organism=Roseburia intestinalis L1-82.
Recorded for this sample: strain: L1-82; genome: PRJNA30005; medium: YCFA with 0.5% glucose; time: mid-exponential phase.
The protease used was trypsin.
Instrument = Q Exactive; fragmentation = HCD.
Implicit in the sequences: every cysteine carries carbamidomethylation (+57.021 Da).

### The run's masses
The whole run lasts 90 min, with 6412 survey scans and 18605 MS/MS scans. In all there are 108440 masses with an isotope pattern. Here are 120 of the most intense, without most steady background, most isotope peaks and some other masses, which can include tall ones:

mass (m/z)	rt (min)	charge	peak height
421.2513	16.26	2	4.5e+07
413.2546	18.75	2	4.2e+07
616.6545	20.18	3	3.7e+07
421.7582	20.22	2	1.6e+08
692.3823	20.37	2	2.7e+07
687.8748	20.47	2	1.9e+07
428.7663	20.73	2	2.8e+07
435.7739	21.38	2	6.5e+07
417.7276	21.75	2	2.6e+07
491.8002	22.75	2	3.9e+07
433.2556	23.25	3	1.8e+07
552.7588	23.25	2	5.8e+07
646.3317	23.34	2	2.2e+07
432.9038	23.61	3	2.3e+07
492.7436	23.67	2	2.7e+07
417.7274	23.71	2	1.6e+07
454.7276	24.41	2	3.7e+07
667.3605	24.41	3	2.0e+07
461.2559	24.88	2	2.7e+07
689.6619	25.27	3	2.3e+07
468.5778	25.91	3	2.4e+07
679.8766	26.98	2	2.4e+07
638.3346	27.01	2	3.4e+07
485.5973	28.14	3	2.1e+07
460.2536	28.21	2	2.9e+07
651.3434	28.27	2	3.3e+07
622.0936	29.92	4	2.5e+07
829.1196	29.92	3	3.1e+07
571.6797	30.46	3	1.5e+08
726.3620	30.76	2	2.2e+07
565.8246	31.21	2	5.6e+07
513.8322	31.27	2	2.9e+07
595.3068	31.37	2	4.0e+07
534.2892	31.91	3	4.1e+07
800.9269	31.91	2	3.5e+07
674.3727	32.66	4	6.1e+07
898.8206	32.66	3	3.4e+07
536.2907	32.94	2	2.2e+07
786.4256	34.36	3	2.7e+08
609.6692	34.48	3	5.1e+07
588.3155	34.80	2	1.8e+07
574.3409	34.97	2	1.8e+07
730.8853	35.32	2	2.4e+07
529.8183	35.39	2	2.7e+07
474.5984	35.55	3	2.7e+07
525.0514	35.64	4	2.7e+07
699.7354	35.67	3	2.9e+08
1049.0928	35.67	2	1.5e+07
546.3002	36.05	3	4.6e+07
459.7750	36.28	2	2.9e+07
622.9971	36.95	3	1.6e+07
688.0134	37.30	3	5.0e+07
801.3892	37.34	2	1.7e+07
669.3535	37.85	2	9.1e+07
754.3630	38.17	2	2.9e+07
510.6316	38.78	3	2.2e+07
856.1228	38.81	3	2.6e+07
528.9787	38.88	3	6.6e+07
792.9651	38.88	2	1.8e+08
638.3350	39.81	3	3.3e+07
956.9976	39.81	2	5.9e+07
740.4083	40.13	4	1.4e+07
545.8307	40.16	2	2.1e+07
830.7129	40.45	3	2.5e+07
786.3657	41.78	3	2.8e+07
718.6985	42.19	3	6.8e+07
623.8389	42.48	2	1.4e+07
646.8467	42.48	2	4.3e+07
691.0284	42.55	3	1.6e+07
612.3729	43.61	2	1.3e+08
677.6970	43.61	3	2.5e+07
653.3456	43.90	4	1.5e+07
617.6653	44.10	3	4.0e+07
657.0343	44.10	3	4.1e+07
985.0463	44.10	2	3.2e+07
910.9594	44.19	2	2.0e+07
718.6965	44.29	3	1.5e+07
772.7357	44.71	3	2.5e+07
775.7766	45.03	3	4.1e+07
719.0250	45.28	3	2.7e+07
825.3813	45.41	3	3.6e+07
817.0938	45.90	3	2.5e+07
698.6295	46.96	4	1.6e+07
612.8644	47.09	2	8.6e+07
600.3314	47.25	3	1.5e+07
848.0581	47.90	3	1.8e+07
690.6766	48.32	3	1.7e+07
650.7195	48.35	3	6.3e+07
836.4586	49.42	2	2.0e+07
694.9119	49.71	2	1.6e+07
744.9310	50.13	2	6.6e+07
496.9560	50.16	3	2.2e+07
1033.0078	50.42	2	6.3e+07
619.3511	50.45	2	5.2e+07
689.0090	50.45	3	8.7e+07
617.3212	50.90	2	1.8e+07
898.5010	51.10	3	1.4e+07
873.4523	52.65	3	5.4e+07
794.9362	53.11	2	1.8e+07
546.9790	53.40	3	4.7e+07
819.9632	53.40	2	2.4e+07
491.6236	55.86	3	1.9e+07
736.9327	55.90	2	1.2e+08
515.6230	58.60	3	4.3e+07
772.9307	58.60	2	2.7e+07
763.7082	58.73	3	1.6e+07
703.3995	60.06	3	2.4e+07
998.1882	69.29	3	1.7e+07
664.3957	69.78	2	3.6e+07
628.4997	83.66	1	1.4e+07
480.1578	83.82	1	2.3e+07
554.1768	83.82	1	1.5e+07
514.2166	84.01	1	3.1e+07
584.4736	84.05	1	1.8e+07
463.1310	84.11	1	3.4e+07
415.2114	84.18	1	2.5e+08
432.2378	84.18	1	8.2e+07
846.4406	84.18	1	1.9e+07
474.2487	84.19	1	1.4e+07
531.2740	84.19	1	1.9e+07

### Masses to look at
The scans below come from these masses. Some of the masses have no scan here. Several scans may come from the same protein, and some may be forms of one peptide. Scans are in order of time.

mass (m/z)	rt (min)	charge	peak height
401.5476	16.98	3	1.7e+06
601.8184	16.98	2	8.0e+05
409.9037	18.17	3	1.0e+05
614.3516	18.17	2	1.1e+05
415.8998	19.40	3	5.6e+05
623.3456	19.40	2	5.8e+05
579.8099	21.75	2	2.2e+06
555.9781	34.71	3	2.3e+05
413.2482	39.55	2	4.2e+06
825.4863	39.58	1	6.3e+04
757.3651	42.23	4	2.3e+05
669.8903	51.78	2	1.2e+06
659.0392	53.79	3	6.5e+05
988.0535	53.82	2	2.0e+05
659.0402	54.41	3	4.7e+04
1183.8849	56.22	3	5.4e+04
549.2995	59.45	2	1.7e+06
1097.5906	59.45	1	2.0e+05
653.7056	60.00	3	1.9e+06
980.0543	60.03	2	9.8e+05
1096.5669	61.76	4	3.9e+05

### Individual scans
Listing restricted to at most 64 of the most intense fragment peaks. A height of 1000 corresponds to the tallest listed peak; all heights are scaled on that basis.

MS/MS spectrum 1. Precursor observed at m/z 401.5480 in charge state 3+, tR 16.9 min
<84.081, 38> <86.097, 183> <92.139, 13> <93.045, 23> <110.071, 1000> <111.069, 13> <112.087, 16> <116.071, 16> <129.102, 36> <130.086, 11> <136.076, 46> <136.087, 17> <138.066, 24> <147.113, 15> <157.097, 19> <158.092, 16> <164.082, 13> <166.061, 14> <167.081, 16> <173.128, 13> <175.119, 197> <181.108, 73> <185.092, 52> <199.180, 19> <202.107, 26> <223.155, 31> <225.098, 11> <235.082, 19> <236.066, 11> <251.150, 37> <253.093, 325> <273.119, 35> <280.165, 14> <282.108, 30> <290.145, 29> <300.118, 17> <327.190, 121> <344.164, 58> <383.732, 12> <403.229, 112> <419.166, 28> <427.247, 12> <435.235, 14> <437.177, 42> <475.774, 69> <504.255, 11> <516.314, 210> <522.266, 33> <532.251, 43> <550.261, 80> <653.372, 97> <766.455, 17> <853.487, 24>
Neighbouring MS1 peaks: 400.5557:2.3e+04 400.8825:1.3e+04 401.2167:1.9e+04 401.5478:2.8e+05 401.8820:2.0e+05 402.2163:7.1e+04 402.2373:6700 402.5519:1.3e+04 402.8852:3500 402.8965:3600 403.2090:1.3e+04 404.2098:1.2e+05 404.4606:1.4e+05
Best hit: HDPSIHLIDR
How sure: near certain
Peak identities: {"imm L/I": 86.097, "imm H": 110.071, "imm R-NH3": 112.087, "int. PS-CO": 157.097, "y1-NH3": 158.092, "int. PS-H2O": 167.081, "y1": 175.119, "int. PS": 185.092, "int. IH-CO": 223.155, "a2": 225.098, "b2-H2O": 235.082, "int. IH": 251.150, "b2": 253.093, "y2-NH3": 273.119, "int. DPS-H2O": 282.108, "y2": 290.145, "int. DPS": 300.118, "y5 2+": 327.190, "b6 2+": 344.164, "y6 2+": 383.732, "y3": 403.229, "b4-H2O": 419.166, "y7 2+": 427.247, "int. PSIH": 435.235, "b4": 437.177, "y8 2+": 475.774, "y4": 516.314, "a5": 522.266, "b5-H2O": 532.251, "b5": 550.261, "y5": 653.372, "y6": 766.455, "y7": 853.487}

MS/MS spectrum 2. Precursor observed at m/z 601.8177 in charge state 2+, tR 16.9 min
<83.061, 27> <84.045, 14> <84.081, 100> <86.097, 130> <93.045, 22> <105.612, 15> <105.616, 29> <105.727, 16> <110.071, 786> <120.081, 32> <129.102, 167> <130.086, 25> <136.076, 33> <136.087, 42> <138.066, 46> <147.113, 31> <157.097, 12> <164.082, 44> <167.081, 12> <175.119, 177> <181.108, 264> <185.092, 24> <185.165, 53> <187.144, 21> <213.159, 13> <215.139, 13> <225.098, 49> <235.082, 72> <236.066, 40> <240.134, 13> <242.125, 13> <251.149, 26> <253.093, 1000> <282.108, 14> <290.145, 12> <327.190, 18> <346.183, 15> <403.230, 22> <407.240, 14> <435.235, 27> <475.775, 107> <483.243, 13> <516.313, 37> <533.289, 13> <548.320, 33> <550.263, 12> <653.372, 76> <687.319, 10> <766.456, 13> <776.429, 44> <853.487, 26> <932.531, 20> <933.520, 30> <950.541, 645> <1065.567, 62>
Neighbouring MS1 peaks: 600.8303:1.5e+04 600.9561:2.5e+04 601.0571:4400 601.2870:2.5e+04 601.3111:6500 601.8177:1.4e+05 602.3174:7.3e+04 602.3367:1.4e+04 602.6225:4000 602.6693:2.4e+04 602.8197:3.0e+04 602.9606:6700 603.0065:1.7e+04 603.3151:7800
Same neutral mass as scan 1, in a different charge state and at about the same time. Shared peaks include that scan's y2, y3, y4, y5, y5 2+, y6, y7 and y8 2+.
Best hit: HDPSIHLIDR
How sure: near certain
Peak identities: {"imm L/I": 86.097, "imm H": 110.071, "int. PS-CO": 157.097, "int. PS-H2O": 167.081, "y1": 175.119, "int. PS": 185.092, "a2": 225.098, "b2-H2O": 235.082, "int. IH": 251.149, "b2": 253.093, "y2": 290.145, "y5 2+": 327.190, "y3": 403.230, "int. PSIH": 435.235, "y8 2+": 475.775, "y4": 516.313, "y9 2+": 533.289, "int. PSIHL": 548.320, "b5": 550.263, "y5": 653.372, "b6": 687.319, "y6": 766.456, "y7": 853.487, "y8-H2O": 932.531, "y8-NH3": 933.520, "y8": 950.541, "y9": 1065.567}

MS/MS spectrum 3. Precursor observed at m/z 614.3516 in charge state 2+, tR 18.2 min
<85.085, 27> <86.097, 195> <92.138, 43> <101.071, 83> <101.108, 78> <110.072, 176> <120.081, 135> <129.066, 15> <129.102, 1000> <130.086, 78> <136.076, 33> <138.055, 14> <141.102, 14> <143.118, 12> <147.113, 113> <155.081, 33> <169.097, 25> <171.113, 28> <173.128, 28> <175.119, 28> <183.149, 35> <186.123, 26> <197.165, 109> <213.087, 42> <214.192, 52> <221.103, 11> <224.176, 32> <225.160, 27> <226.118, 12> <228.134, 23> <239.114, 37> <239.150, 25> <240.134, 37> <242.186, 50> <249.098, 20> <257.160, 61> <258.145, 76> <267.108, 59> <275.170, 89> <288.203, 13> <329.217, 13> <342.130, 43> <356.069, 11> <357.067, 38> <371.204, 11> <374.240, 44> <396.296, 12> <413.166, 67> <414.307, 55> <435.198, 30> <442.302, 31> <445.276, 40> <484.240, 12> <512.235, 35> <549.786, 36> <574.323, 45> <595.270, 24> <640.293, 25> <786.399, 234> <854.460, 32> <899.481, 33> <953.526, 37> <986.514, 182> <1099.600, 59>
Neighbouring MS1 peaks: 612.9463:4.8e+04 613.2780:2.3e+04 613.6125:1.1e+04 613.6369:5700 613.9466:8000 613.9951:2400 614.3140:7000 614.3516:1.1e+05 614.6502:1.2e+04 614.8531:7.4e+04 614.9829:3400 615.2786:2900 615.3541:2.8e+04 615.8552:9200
Best hit: KISLPDEAVQK
How sure: near certain
Peak identities: {"imm L/I": 86.097, "imm Q": 101.071, "a1": 101.108, "y1-H2O": 129.102, "y1-NH3": 130.086, "y1": 147.113, "a2": 214.192, "b2-H2O": 224.176, "b2-NH3": 225.160, "b2": 242.186, "y2-H2O": 257.160, "y2-NH3": 258.145, "y2": 275.170, "b3": 329.217, "int. PDE": 342.130, "y3": 374.240, "int. PDEA": 413.166, "a4": 414.307, "b4": 442.302, "y4": 445.276, "int. PDEAV": 512.235, "y5": 574.323, "int. PDEAVQ": 640.293, "y7": 786.399, "b8": 854.460, "y8": 899.481, "b9": 953.526, "y9": 986.514, "y10": 1099.600}

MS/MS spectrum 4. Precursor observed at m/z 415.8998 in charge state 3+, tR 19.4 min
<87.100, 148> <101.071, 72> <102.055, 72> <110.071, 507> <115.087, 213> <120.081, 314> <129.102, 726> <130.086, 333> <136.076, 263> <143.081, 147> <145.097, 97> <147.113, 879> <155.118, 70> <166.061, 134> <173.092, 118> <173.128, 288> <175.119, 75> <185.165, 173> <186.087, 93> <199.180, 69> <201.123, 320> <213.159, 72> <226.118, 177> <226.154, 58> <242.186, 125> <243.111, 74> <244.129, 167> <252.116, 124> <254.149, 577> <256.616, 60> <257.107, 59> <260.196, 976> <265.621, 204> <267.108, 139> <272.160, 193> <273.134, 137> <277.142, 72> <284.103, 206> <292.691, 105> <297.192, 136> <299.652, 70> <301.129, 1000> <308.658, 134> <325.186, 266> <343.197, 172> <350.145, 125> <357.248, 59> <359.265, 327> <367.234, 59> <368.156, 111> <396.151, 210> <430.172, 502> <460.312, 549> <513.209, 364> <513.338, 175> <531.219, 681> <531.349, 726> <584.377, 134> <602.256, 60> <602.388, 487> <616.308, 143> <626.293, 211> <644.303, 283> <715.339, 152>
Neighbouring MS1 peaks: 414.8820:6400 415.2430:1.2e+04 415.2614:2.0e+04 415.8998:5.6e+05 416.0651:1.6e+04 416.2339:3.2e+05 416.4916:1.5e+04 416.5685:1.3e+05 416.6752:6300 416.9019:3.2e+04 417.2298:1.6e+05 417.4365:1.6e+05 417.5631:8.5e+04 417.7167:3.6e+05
Best hit: YHETLAATVIK
How sure: near certain
Peak identities: {"imm E": 102.055, "imm H": 110.071, "int. AA-CO": 115.087, "y1-H2O": 129.102, "y1-NH3": 130.086, "imm Y": 136.076, "int. AA": 143.081, "int. AT-CO": 145.097, "y1": 147.113, "int. AT": 173.092, "int. TV-CO": 173.128, "int. VI-CO": 185.165, "int. TV": 201.123, "int. VI": 213.159, "int. AAT-H2O": 226.118, "y2-H2O": 242.186, "int. AAT": 244.129, "int. ATV-H2O": 254.149, "b4-H2O 2+": 257.107, "y2": 260.196, "int. HE": 267.108, "int. ATV": 272.160, "a2": 273.134, "y6-H2O 2+": 292.691, "b2": 301.129, "int. AATV": 343.197, "int. HET-H2O": 350.145, "y3": 359.265, "int. HET": 368.156, "b3": 430.172, "y4": 460.312, "b4-H2O": 513.209, "y5-H2O": 513.338, "b4": 531.219, "y5": 531.349, "y6-H2O": 584.377, "y6": 602.388, "a5": 616.308, "b5-H2O": 626.293, "b5": 644.303, "b6": 715.339}

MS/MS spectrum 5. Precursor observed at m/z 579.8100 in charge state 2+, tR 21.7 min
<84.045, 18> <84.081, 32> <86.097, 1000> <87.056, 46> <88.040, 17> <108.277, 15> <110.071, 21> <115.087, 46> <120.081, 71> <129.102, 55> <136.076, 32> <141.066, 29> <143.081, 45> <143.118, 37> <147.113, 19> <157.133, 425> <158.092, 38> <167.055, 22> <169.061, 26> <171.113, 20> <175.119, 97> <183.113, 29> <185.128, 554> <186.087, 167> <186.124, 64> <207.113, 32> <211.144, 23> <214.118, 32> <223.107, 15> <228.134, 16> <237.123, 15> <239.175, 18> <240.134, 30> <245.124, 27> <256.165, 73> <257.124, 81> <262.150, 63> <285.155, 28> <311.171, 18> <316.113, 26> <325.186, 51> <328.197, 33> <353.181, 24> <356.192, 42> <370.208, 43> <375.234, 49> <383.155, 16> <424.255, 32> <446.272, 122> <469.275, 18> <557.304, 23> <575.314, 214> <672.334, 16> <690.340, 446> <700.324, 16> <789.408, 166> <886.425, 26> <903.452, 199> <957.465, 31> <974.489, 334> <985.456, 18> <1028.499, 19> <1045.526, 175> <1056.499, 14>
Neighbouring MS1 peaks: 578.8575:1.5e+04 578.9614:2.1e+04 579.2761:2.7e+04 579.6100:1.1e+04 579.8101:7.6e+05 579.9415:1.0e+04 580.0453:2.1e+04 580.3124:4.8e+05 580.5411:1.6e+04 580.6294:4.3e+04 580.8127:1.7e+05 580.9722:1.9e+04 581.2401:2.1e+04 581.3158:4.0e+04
Best hit: IAANVDEALSR
How sure: near certain
Peak identities: {"imm E-H2O": 84.045, "imm L/I": 86.097, "imm N": 87.056, "imm D": 88.040, "int. AA-CO": 115.087, "int. AA": 143.081, "a2": 157.133, "y1-NH3": 158.092, "y1": 175.119, "b2": 185.128, "int. AN": 186.087, "int. NV-CO": 186.124, "int. NV": 214.118, "y2-NH3": 245.124, "b3": 256.165, "int. AAN": 257.124, "y2": 262.150, "int. ANV": 285.155, "int. DEA": 316.113, "b4-NH3": 353.181, "int. AANV": 356.192, "b4": 370.208, "y3": 375.234, "y4": 446.272, "b5": 469.275, "y5-H2O": 557.304, "y5": 575.314, "y6-H2O": 672.334, "y6": 690.340, "y7": 789.408, "y8-NH3": 886.425, "y8": 903.452, "y9-NH3": 957.465, "y9": 974.489, "y10-NH3": 1028.499, "y10": 1045.526}

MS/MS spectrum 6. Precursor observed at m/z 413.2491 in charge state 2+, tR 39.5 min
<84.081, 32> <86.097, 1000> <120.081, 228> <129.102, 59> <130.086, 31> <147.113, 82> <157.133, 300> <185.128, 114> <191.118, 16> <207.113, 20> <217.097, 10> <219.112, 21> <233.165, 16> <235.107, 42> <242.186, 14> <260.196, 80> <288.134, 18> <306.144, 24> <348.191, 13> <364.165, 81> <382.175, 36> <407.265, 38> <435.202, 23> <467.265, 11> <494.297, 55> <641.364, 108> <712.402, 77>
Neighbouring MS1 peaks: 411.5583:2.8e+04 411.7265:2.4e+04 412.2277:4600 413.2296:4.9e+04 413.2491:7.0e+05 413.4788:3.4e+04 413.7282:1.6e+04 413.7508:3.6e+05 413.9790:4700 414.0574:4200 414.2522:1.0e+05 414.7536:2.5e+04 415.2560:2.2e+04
Best hit: LAFSFLK
How sure: near certain
Peak identities: {"imm K-NH3": 84.081, "imm L/I": 86.097, "imm F": 120.081, "y1-H2O": 129.102, "y1-NH3": 130.086, "y1": 147.113, "a2": 157.133, "b2": 185.128, "int. AF-CO": 191.118, "int. FS-CO": 207.113, "int. FS-H2O": 217.097, "int. AF": 219.112, "int. FS": 235.107, "y2-H2O": 242.186, "y2": 260.196, "int. AFS-H2O": 288.134, "int. AFS": 306.144, "y6-NH3 2+": 348.191, "int. FSF-H2O": 364.165, "int. FSF": 382.175, "y3": 407.265, "y4": 494.297, "y5": 641.364, "y6": 712.402}

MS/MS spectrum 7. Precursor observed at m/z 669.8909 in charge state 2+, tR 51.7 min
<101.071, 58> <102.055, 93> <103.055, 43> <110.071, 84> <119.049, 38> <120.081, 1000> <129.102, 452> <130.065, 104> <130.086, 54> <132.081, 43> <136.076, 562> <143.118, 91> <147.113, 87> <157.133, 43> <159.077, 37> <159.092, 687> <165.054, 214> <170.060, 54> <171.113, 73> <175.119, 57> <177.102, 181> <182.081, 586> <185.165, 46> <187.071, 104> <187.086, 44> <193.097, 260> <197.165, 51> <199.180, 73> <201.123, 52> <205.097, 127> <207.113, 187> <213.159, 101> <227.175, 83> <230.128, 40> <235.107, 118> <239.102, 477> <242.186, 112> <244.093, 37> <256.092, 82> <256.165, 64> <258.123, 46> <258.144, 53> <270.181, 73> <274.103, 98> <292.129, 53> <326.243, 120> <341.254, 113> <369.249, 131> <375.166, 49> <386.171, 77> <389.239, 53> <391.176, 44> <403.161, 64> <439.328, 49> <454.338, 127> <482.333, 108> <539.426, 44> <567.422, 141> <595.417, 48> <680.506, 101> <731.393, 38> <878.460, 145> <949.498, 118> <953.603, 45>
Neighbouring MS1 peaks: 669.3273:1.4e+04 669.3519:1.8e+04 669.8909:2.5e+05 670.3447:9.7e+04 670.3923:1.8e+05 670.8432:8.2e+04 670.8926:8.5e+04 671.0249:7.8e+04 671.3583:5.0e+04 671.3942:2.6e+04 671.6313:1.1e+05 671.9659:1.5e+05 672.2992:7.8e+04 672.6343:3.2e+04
Best hit: IKVLLIGESFGY
How sure: near certain
Peak identities: {"imm E": 102.055, "imm F": 120.081, "imm Y": 136.076, "y1": 182.081, "y2": 239.102, "b2": 242.186, "int. GES-H2O": 256.092, "int. GES": 274.103, "int. SFG": 292.129, "int. VLL": 326.243, "b3": 341.254, "y3": 386.171, "int. VLLI": 439.328, "b4": 454.338, "a5": 539.426, "b5": 567.422, "b6": 680.506, "b9": 953.603}

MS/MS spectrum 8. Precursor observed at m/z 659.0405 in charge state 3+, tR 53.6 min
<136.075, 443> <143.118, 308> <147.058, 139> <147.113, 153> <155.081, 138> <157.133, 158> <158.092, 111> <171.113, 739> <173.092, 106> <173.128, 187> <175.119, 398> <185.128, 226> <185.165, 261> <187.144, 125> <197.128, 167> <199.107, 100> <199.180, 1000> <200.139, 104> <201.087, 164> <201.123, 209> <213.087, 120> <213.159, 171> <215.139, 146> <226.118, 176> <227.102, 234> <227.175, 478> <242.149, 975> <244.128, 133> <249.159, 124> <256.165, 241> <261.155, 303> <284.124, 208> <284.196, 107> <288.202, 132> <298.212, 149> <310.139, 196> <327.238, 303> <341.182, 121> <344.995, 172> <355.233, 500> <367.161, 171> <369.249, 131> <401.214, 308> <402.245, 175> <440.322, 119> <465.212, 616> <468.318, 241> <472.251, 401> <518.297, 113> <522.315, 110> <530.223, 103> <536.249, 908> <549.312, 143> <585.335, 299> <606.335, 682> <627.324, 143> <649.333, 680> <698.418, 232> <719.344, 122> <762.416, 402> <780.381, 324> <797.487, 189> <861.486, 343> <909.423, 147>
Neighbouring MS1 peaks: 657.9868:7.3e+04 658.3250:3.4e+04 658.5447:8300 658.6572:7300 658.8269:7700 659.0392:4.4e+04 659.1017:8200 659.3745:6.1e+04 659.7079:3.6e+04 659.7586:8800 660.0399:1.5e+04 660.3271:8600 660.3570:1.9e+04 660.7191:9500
Best hit: VAALIYGPETVVILAGM(ox)NK
How sure: near certain
Peak identities: {"imm Y": 136.075, "a2": 143.118, "y1": 147.113, "b2": 171.113, "b3": 242.149, "y2-NH3": 244.128, "int. AAL": 256.165, "y2": 261.155, "int. GPE": 284.124, "int. ALI": 298.212, "a4": 327.238, "b4": 355.233, "int. AALI": 369.249, "y4-CH4SO": 401.214, "a5": 440.322, "y4": 465.212, "b5": 468.318, "y5-CH4SO": 472.251, "y5": 536.249, "y6-CH4SO": 585.335, "y6": 649.333, "y7-CH4SO": 698.418, "y7": 762.416, "y8-CH4SO": 797.487, "y8": 861.486}

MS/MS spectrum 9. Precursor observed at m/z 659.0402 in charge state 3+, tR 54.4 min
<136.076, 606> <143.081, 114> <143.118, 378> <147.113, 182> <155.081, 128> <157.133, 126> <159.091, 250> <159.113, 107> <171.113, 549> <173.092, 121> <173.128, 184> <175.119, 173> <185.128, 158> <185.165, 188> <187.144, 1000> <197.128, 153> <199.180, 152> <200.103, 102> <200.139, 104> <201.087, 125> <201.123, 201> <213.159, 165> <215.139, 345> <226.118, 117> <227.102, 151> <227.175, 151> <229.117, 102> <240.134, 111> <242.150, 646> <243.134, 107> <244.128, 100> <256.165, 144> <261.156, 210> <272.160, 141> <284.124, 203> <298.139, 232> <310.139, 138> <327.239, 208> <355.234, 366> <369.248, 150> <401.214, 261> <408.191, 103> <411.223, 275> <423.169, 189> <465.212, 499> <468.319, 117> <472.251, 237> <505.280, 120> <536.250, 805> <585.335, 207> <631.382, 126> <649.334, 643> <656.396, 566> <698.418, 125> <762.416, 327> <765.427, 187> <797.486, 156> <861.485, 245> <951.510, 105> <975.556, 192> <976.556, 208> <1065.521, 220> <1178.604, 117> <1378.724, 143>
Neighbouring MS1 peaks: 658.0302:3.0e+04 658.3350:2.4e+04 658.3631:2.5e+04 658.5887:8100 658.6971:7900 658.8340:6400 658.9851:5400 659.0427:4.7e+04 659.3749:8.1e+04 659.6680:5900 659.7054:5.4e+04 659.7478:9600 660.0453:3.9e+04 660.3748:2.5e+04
Same precursor as scan 8. The peaks in common include scan 8's b5, y1, y2, y4, y5, y6, y7 and y8.
Best hit: VAALIYGPETVVILAGM(ox)NK
How sure: near certain
Peak identities: {"imm Y": 136.076, "a2": 143.118, "y1": 147.113, "b2": 171.113, "b3": 242.150, "y2-NH3": 244.128, "int. AAL": 256.165, "y2": 261.156, "int. GPE": 284.124, "a4": 327.239, "b4": 355.234, "int. AALI": 369.248, "y4-CH4SO": 401.214, "y3": 408.191, "y4": 465.212, "b5": 468.319, "y5-CH4SO": 472.251, "y5": 536.250, "y6-CH4SO": 585.335, "b6": 631.382, "y6": 649.334, "y7-CH4SO": 698.418, "y7": 762.416, "y8-CH4SO": 797.486, "y8": 861.485}

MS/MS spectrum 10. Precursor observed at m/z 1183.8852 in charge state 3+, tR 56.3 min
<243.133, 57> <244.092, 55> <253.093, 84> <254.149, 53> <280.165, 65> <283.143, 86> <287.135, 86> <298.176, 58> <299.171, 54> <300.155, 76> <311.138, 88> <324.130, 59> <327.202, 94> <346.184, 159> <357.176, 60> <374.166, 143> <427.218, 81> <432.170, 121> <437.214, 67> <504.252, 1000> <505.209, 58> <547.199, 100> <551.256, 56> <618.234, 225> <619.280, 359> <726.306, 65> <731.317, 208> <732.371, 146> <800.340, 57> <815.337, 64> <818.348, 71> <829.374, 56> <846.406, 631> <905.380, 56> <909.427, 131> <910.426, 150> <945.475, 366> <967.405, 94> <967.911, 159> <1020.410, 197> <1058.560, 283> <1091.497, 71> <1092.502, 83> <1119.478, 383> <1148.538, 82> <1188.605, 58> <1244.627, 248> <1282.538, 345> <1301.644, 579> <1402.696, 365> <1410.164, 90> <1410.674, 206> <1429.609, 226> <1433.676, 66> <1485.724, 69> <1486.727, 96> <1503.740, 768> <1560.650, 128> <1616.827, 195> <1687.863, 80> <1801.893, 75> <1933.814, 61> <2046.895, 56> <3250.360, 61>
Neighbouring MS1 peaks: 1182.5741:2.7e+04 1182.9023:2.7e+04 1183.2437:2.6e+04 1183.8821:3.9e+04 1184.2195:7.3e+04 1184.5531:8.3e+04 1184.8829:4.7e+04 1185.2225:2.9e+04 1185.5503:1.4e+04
Best hit: MYHDALSSDVYFMSTNAITTGGELVNIDGTGNR
How sure: near certain
Peak identities: {"int. EL": 243.133, "int. GGE": 244.092, "int. HD": 253.093, "int. YF-CO": 283.143, "int. TNA": 287.135, "int. NAI": 299.171, "int. DAL": 300.155, "int. YF": 311.138, "int. HDA": 324.130, "int. LVN": 327.202, "y3": 346.184, "int. GGEL": 357.176, "int. STNA": 374.166, "b3": 432.170, "int. HDAL": 437.214, "y5": 504.252, "b4": 547.199, "b5": 618.234, "y6": 619.280, "b6": 731.317, "y7": 732.371, "b7-H2O": 800.340, "b14-H2O 2+": 815.337, "b7": 818.348, "y8-NH3": 829.374, "y8": 846.406, "b8": 905.380, "y9": 945.475, "b17 2+": 967.405, "b17 2+ isotope": 967.911, "b9": 1020.410, "y10": 1058.560, "b10": 1119.478, "y12": 1244.627, "b11": 1282.538, "y13": 1301.644, "y14": 1402.696, "y27 2+": 1410.164, "y27 2+ isotope": 1410.674, "b12": 1429.609, "y15-H2O": 1485.724, "y15-NH3": 1486.727, "y15": 1503.740, "b13": 1560.650, "y16": 1616.827, "y17": 1687.863, "y18": 1801.893, "b17": 1933.814, "b18": 2046.895}

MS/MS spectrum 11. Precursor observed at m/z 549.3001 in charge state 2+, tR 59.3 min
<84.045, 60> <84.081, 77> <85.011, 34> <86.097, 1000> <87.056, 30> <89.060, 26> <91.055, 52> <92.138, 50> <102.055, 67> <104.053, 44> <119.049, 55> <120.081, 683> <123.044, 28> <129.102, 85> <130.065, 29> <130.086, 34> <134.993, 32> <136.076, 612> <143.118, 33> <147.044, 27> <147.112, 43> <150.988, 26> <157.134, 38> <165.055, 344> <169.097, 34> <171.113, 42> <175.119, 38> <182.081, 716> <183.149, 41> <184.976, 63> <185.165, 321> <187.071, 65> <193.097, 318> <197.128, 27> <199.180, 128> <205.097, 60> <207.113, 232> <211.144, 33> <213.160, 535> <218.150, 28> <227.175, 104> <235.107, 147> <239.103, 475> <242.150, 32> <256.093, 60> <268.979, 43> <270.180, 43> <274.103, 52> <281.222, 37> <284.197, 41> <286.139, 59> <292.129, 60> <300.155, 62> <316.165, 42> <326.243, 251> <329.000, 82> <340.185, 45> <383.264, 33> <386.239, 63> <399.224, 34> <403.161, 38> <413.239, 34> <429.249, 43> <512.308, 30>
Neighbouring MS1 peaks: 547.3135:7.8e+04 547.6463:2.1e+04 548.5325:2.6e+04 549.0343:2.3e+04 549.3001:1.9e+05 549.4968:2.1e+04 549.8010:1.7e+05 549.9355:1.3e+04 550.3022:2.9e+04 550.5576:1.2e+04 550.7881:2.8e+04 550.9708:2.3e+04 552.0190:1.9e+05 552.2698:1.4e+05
Compared with scan 7, the neutral mass is about 241.18 Da lighter. The peaks in common include that scan's y1 and y2. Moved by the same mass: scan 7's b4 to 213.160 (b2 here), b5 to 326.243 (b3 here).
Best hit: VLLIGESFGY
How sure: very likely
Peak identities: {"imm E-H2O": 84.045, "imm L/I": 86.097, "imm E": 102.055, "imm F": 120.081, "imm Y": 136.076, "int. IG-CO": 143.118, "int. IG": 171.113, "y1": 182.081, "a2": 185.165, "int. GE": 187.071, "int. LL-CO": 199.180, "int. FG": 205.097, "int. SF-CO": 207.113, "b2": 213.160, "int. LL": 227.175, "int. SF": 235.107, "y2": 239.103, "int. GES-H2O": 256.093, "int. GES": 274.103, "int. LIG": 284.197, "int. SFG": 292.129, "int. IGE": 300.155, "b3": 326.243, "int. LIGE": 413.239}

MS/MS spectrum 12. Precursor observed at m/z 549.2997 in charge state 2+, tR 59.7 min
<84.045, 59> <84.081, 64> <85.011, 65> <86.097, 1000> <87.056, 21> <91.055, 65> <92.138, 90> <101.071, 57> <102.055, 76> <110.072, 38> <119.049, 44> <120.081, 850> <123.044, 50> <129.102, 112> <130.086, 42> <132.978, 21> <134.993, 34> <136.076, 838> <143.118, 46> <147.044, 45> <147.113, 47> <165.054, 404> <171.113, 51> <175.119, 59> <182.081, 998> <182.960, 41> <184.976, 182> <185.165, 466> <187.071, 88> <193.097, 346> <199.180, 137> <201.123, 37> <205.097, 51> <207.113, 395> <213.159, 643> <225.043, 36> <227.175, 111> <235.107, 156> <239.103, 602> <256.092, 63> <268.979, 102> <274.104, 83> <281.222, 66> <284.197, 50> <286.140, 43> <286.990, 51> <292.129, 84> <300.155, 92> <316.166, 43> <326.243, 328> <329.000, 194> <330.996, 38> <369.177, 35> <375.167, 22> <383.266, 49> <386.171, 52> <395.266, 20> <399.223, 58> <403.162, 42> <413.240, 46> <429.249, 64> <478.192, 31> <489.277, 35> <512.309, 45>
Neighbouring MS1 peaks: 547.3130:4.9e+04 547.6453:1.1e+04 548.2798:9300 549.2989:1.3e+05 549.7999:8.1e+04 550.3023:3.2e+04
Same precursor as scan 11 and at about the same time. Recurring here: that scan's b2, b3, y1 and y2.
Best hit: VLLIGESFGY
How sure: near certain
Peak identities: {"imm E-H2O": 84.045, "imm L/I": 86.097, "imm E": 102.055, "imm F": 120.081, "imm Y": 136.076, "int. IG-CO": 143.118, "int. IG": 171.113, "y1": 182.081, "a2": 185.165, "int. GE": 187.071, "int. LL-CO": 199.180, "int. FG": 205.097, "int. SF-CO": 207.113, "b2": 213.159, "int. LL": 227.175, "int. SF": 235.107, "y2": 239.103, "int. GES-H2O": 256.092, "int. GES": 274.104, "int. LIG": 284.197, "int. SFG": 292.129, "int. IGE": 300.155, "b3": 326.243, "y3": 386.171, "int. LIGE": 413.240}

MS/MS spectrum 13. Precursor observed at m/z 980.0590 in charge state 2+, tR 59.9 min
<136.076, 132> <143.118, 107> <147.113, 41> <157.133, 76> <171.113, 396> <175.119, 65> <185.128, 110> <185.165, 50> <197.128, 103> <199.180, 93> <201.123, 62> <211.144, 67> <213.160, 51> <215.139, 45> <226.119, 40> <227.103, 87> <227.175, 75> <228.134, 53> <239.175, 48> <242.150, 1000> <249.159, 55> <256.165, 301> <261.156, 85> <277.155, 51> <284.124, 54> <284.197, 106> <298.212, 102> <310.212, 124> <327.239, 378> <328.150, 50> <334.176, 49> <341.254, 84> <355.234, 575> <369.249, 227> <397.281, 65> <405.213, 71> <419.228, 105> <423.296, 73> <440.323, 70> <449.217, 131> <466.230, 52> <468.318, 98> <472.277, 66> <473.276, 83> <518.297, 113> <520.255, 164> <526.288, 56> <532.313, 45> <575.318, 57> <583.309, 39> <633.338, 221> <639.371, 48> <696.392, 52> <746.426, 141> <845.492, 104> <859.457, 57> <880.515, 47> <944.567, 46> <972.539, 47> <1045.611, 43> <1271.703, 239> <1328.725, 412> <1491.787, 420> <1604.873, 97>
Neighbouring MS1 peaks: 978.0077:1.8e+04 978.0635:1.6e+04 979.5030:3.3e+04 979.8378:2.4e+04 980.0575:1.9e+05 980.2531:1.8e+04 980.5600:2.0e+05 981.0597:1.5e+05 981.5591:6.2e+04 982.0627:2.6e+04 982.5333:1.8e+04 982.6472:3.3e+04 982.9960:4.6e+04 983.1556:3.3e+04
Against scan 9, this peptide measures about 16.00 Da lighter. Recurring here: that scan's b2, b3, b4, b5, y1 and y2. Shifted by that mass: that scan's y4 to 449.217, y5 to 520.255, y6 to 633.338, y7 to 746.426, y8 to 845.492.
Best hit: VAALIYGPETVVILAGMNK
How sure: near certain
Peak identities: {"imm Y": 136.076, "a2": 143.118, "y1": 147.113, "int. AL-CO": 157.133, "b2": 171.113, "int. AL": 185.128, "int. VI-CO": 185.165, "int. LI-CO": 199.180, "int. TV": 201.123, "int. VI": 213.160, "int. PE": 227.103, "int. LI": 227.175, "b3": 242.150, "int. IY-CO": 249.159, "int. AAL": 256.165, "y2": 261.156, "int. IY": 277.155, "int. GPE": 284.124, "int. ALI": 298.212, "a4": 327.239, "int. PET": 328.150, "int. IYG": 334.176, "b4": 355.234, "int. AALI": 369.249, "int. VILA": 397.281, "a5": 440.323, "y4": 449.217, "b5": 468.318, "y5": 520.255, "int. PETVV": 526.288, "y6": 633.338, "int. PETVVI": 639.371, "y7": 746.426, "y8": 845.492, "y9": 944.567, "y10": 1045.611, "y12": 1271.703, "y13": 1328.725, "y14": 1491.787, "y15": 1604.873}

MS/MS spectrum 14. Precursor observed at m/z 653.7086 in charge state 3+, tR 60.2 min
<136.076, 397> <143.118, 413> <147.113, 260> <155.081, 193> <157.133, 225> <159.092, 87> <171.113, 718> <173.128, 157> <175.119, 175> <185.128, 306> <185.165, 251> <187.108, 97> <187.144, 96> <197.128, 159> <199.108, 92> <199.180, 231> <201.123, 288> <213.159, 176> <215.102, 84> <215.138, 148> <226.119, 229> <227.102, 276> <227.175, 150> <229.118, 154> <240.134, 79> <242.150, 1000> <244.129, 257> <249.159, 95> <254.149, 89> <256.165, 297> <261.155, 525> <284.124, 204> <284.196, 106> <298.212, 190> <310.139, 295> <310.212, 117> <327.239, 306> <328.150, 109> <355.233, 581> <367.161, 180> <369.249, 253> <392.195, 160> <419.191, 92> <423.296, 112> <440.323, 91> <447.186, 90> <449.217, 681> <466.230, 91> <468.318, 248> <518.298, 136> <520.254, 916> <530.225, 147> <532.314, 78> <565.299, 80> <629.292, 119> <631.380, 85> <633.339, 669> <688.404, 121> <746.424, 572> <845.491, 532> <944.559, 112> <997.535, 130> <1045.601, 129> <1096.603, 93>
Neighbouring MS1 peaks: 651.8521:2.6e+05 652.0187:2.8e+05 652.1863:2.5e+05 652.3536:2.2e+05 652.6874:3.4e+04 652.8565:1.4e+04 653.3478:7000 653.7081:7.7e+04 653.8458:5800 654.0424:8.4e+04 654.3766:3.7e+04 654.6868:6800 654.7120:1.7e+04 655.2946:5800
Same neutral mass as scan 13, at another charge and at about the same time. Shared peaks include scan 13's y2, y4, y5, y6, y7, y8, y9 and y10.
Best hit: VAALIYGPETVVILAGMNK
How sure: near certain
Peak identities: {"imm Y": 136.076, "a2": 143.118, "y1": 147.113, "int. GP": 155.081, "int. AL-CO": 157.133, "b2": 171.113, "int. TV-CO": 173.128, "int. AL": 185.128, "int. VI-CO": 185.165, "int. PE-CO": 199.108, "int. LI-CO": 199.180, "int. TV": 201.123, "int. VI": 213.159, "int. PE": 227.102, "int. LI": 227.175, "b3": 242.150, "y2-NH3": 244.129, "int. AAL": 256.165, "y2": 261.155, "int. GPE": 284.124, "int. ALI": 298.212, "int. PET-H2O": 310.139, "a4": 327.239, "int. PET": 328.150, "b4": 355.233, "int. AALI": 369.249, "y3": 392.195, "a5": 440.323, "int. YGPE": 447.186, "y4": 449.217, "b5": 468.318, "y5": 520.254, "b6": 631.380, "y6": 633.339, "b7": 688.404, "y7": 746.424, "y8": 845.491, "y9": 944.559, "b10-H2O": 997.535, "y10": 1045.601, "b11-H2O": 1096.603}

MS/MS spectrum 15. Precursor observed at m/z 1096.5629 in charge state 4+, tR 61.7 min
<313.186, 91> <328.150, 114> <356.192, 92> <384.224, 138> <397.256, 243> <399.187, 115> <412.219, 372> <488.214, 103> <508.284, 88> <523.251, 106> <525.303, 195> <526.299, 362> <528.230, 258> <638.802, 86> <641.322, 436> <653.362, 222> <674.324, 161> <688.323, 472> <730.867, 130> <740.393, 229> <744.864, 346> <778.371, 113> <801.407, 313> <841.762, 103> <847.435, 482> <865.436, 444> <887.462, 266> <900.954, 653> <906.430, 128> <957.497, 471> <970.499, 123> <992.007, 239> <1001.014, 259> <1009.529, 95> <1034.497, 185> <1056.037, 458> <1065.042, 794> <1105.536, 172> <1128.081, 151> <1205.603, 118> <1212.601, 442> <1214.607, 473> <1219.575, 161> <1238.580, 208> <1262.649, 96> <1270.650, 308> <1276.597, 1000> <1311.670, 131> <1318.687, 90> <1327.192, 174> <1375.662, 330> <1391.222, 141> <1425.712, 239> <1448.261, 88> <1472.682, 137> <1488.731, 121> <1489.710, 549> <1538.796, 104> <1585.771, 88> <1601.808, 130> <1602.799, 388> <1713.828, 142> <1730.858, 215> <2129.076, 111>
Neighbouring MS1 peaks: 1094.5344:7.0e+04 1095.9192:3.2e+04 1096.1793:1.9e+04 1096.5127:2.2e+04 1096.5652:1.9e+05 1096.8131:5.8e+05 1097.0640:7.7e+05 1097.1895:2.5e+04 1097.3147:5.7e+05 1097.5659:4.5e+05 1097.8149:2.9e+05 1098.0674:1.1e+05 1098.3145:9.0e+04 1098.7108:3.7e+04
Best hit: no confident match

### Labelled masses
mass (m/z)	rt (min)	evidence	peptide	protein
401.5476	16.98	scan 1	HDPSIHLIDR	LUD domain-containing protein (C7G828)
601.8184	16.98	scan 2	HDPSIHLIDR	LUD domain-containing protein (C7G828)
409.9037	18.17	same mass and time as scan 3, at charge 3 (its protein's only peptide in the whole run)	KISLPDEAVQK	Acyl-ACP thioesterase (C7G5B5) (rests on one peptide)
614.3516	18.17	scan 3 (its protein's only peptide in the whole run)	KISLPDEAVQK	Acyl-ACP thioesterase (C7G5B5) (rests on one peptide)
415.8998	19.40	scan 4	YHETLAATVIK	LUD domain-containing protein (C7G828)
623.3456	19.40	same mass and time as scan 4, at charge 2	YHETLAATVIK	LUD domain-containing protein (C7G828)
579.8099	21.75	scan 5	IAANVDEALSR	LUD domain-containing protein (C7G828)
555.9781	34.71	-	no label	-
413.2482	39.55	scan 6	LAFSFLK	LUD domain-containing protein (C7G828)
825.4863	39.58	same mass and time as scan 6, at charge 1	LAFSFLK	LUD domain-containing protein (C7G828)
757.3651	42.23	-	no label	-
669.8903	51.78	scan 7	IKVLLIGESFGY	LUD domain-containing protein (C7G828)
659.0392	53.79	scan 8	VAALIYGPETVVILAGM(ox)NK	LUD domain-containing protein (C7G828)
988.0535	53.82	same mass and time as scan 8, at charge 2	VAALIYGPETVVILAGM(ox)NK	LUD domain-containing protein (C7G828)
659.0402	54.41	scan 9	VAALIYGPETVVILAGM(ox)NK	LUD domain-containing protein (C7G828)
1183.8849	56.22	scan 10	MYHDALSSDVYFMSTNAITTGGELVNIDGTGNR	LUD domain-containing protein (C7G828)
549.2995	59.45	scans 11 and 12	VLLIGESFGY	LUD domain-containing protein (C7G828)
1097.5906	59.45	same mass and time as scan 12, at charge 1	VLLIGESFGY	LUD domain-containing protein (C7G828)
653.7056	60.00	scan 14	VAALIYGPETVVILAGMNK	LUD domain-containing protein (C7G828)
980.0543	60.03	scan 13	VAALIYGPETVVILAGMNK	LUD domain-containing protein (C7G828)
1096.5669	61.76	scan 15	no label	-

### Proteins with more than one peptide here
- Scans 1, 2, 4, 5, 6, 7, 8, 9, 10, 11, 12, 13 and 14: 8 peptides of LUD domain-containing protein (RIL182_01604, C7G828). These scans cover residues 8-18, 39-45, 69-78, 90-152 and 202-213 of its 213 residues.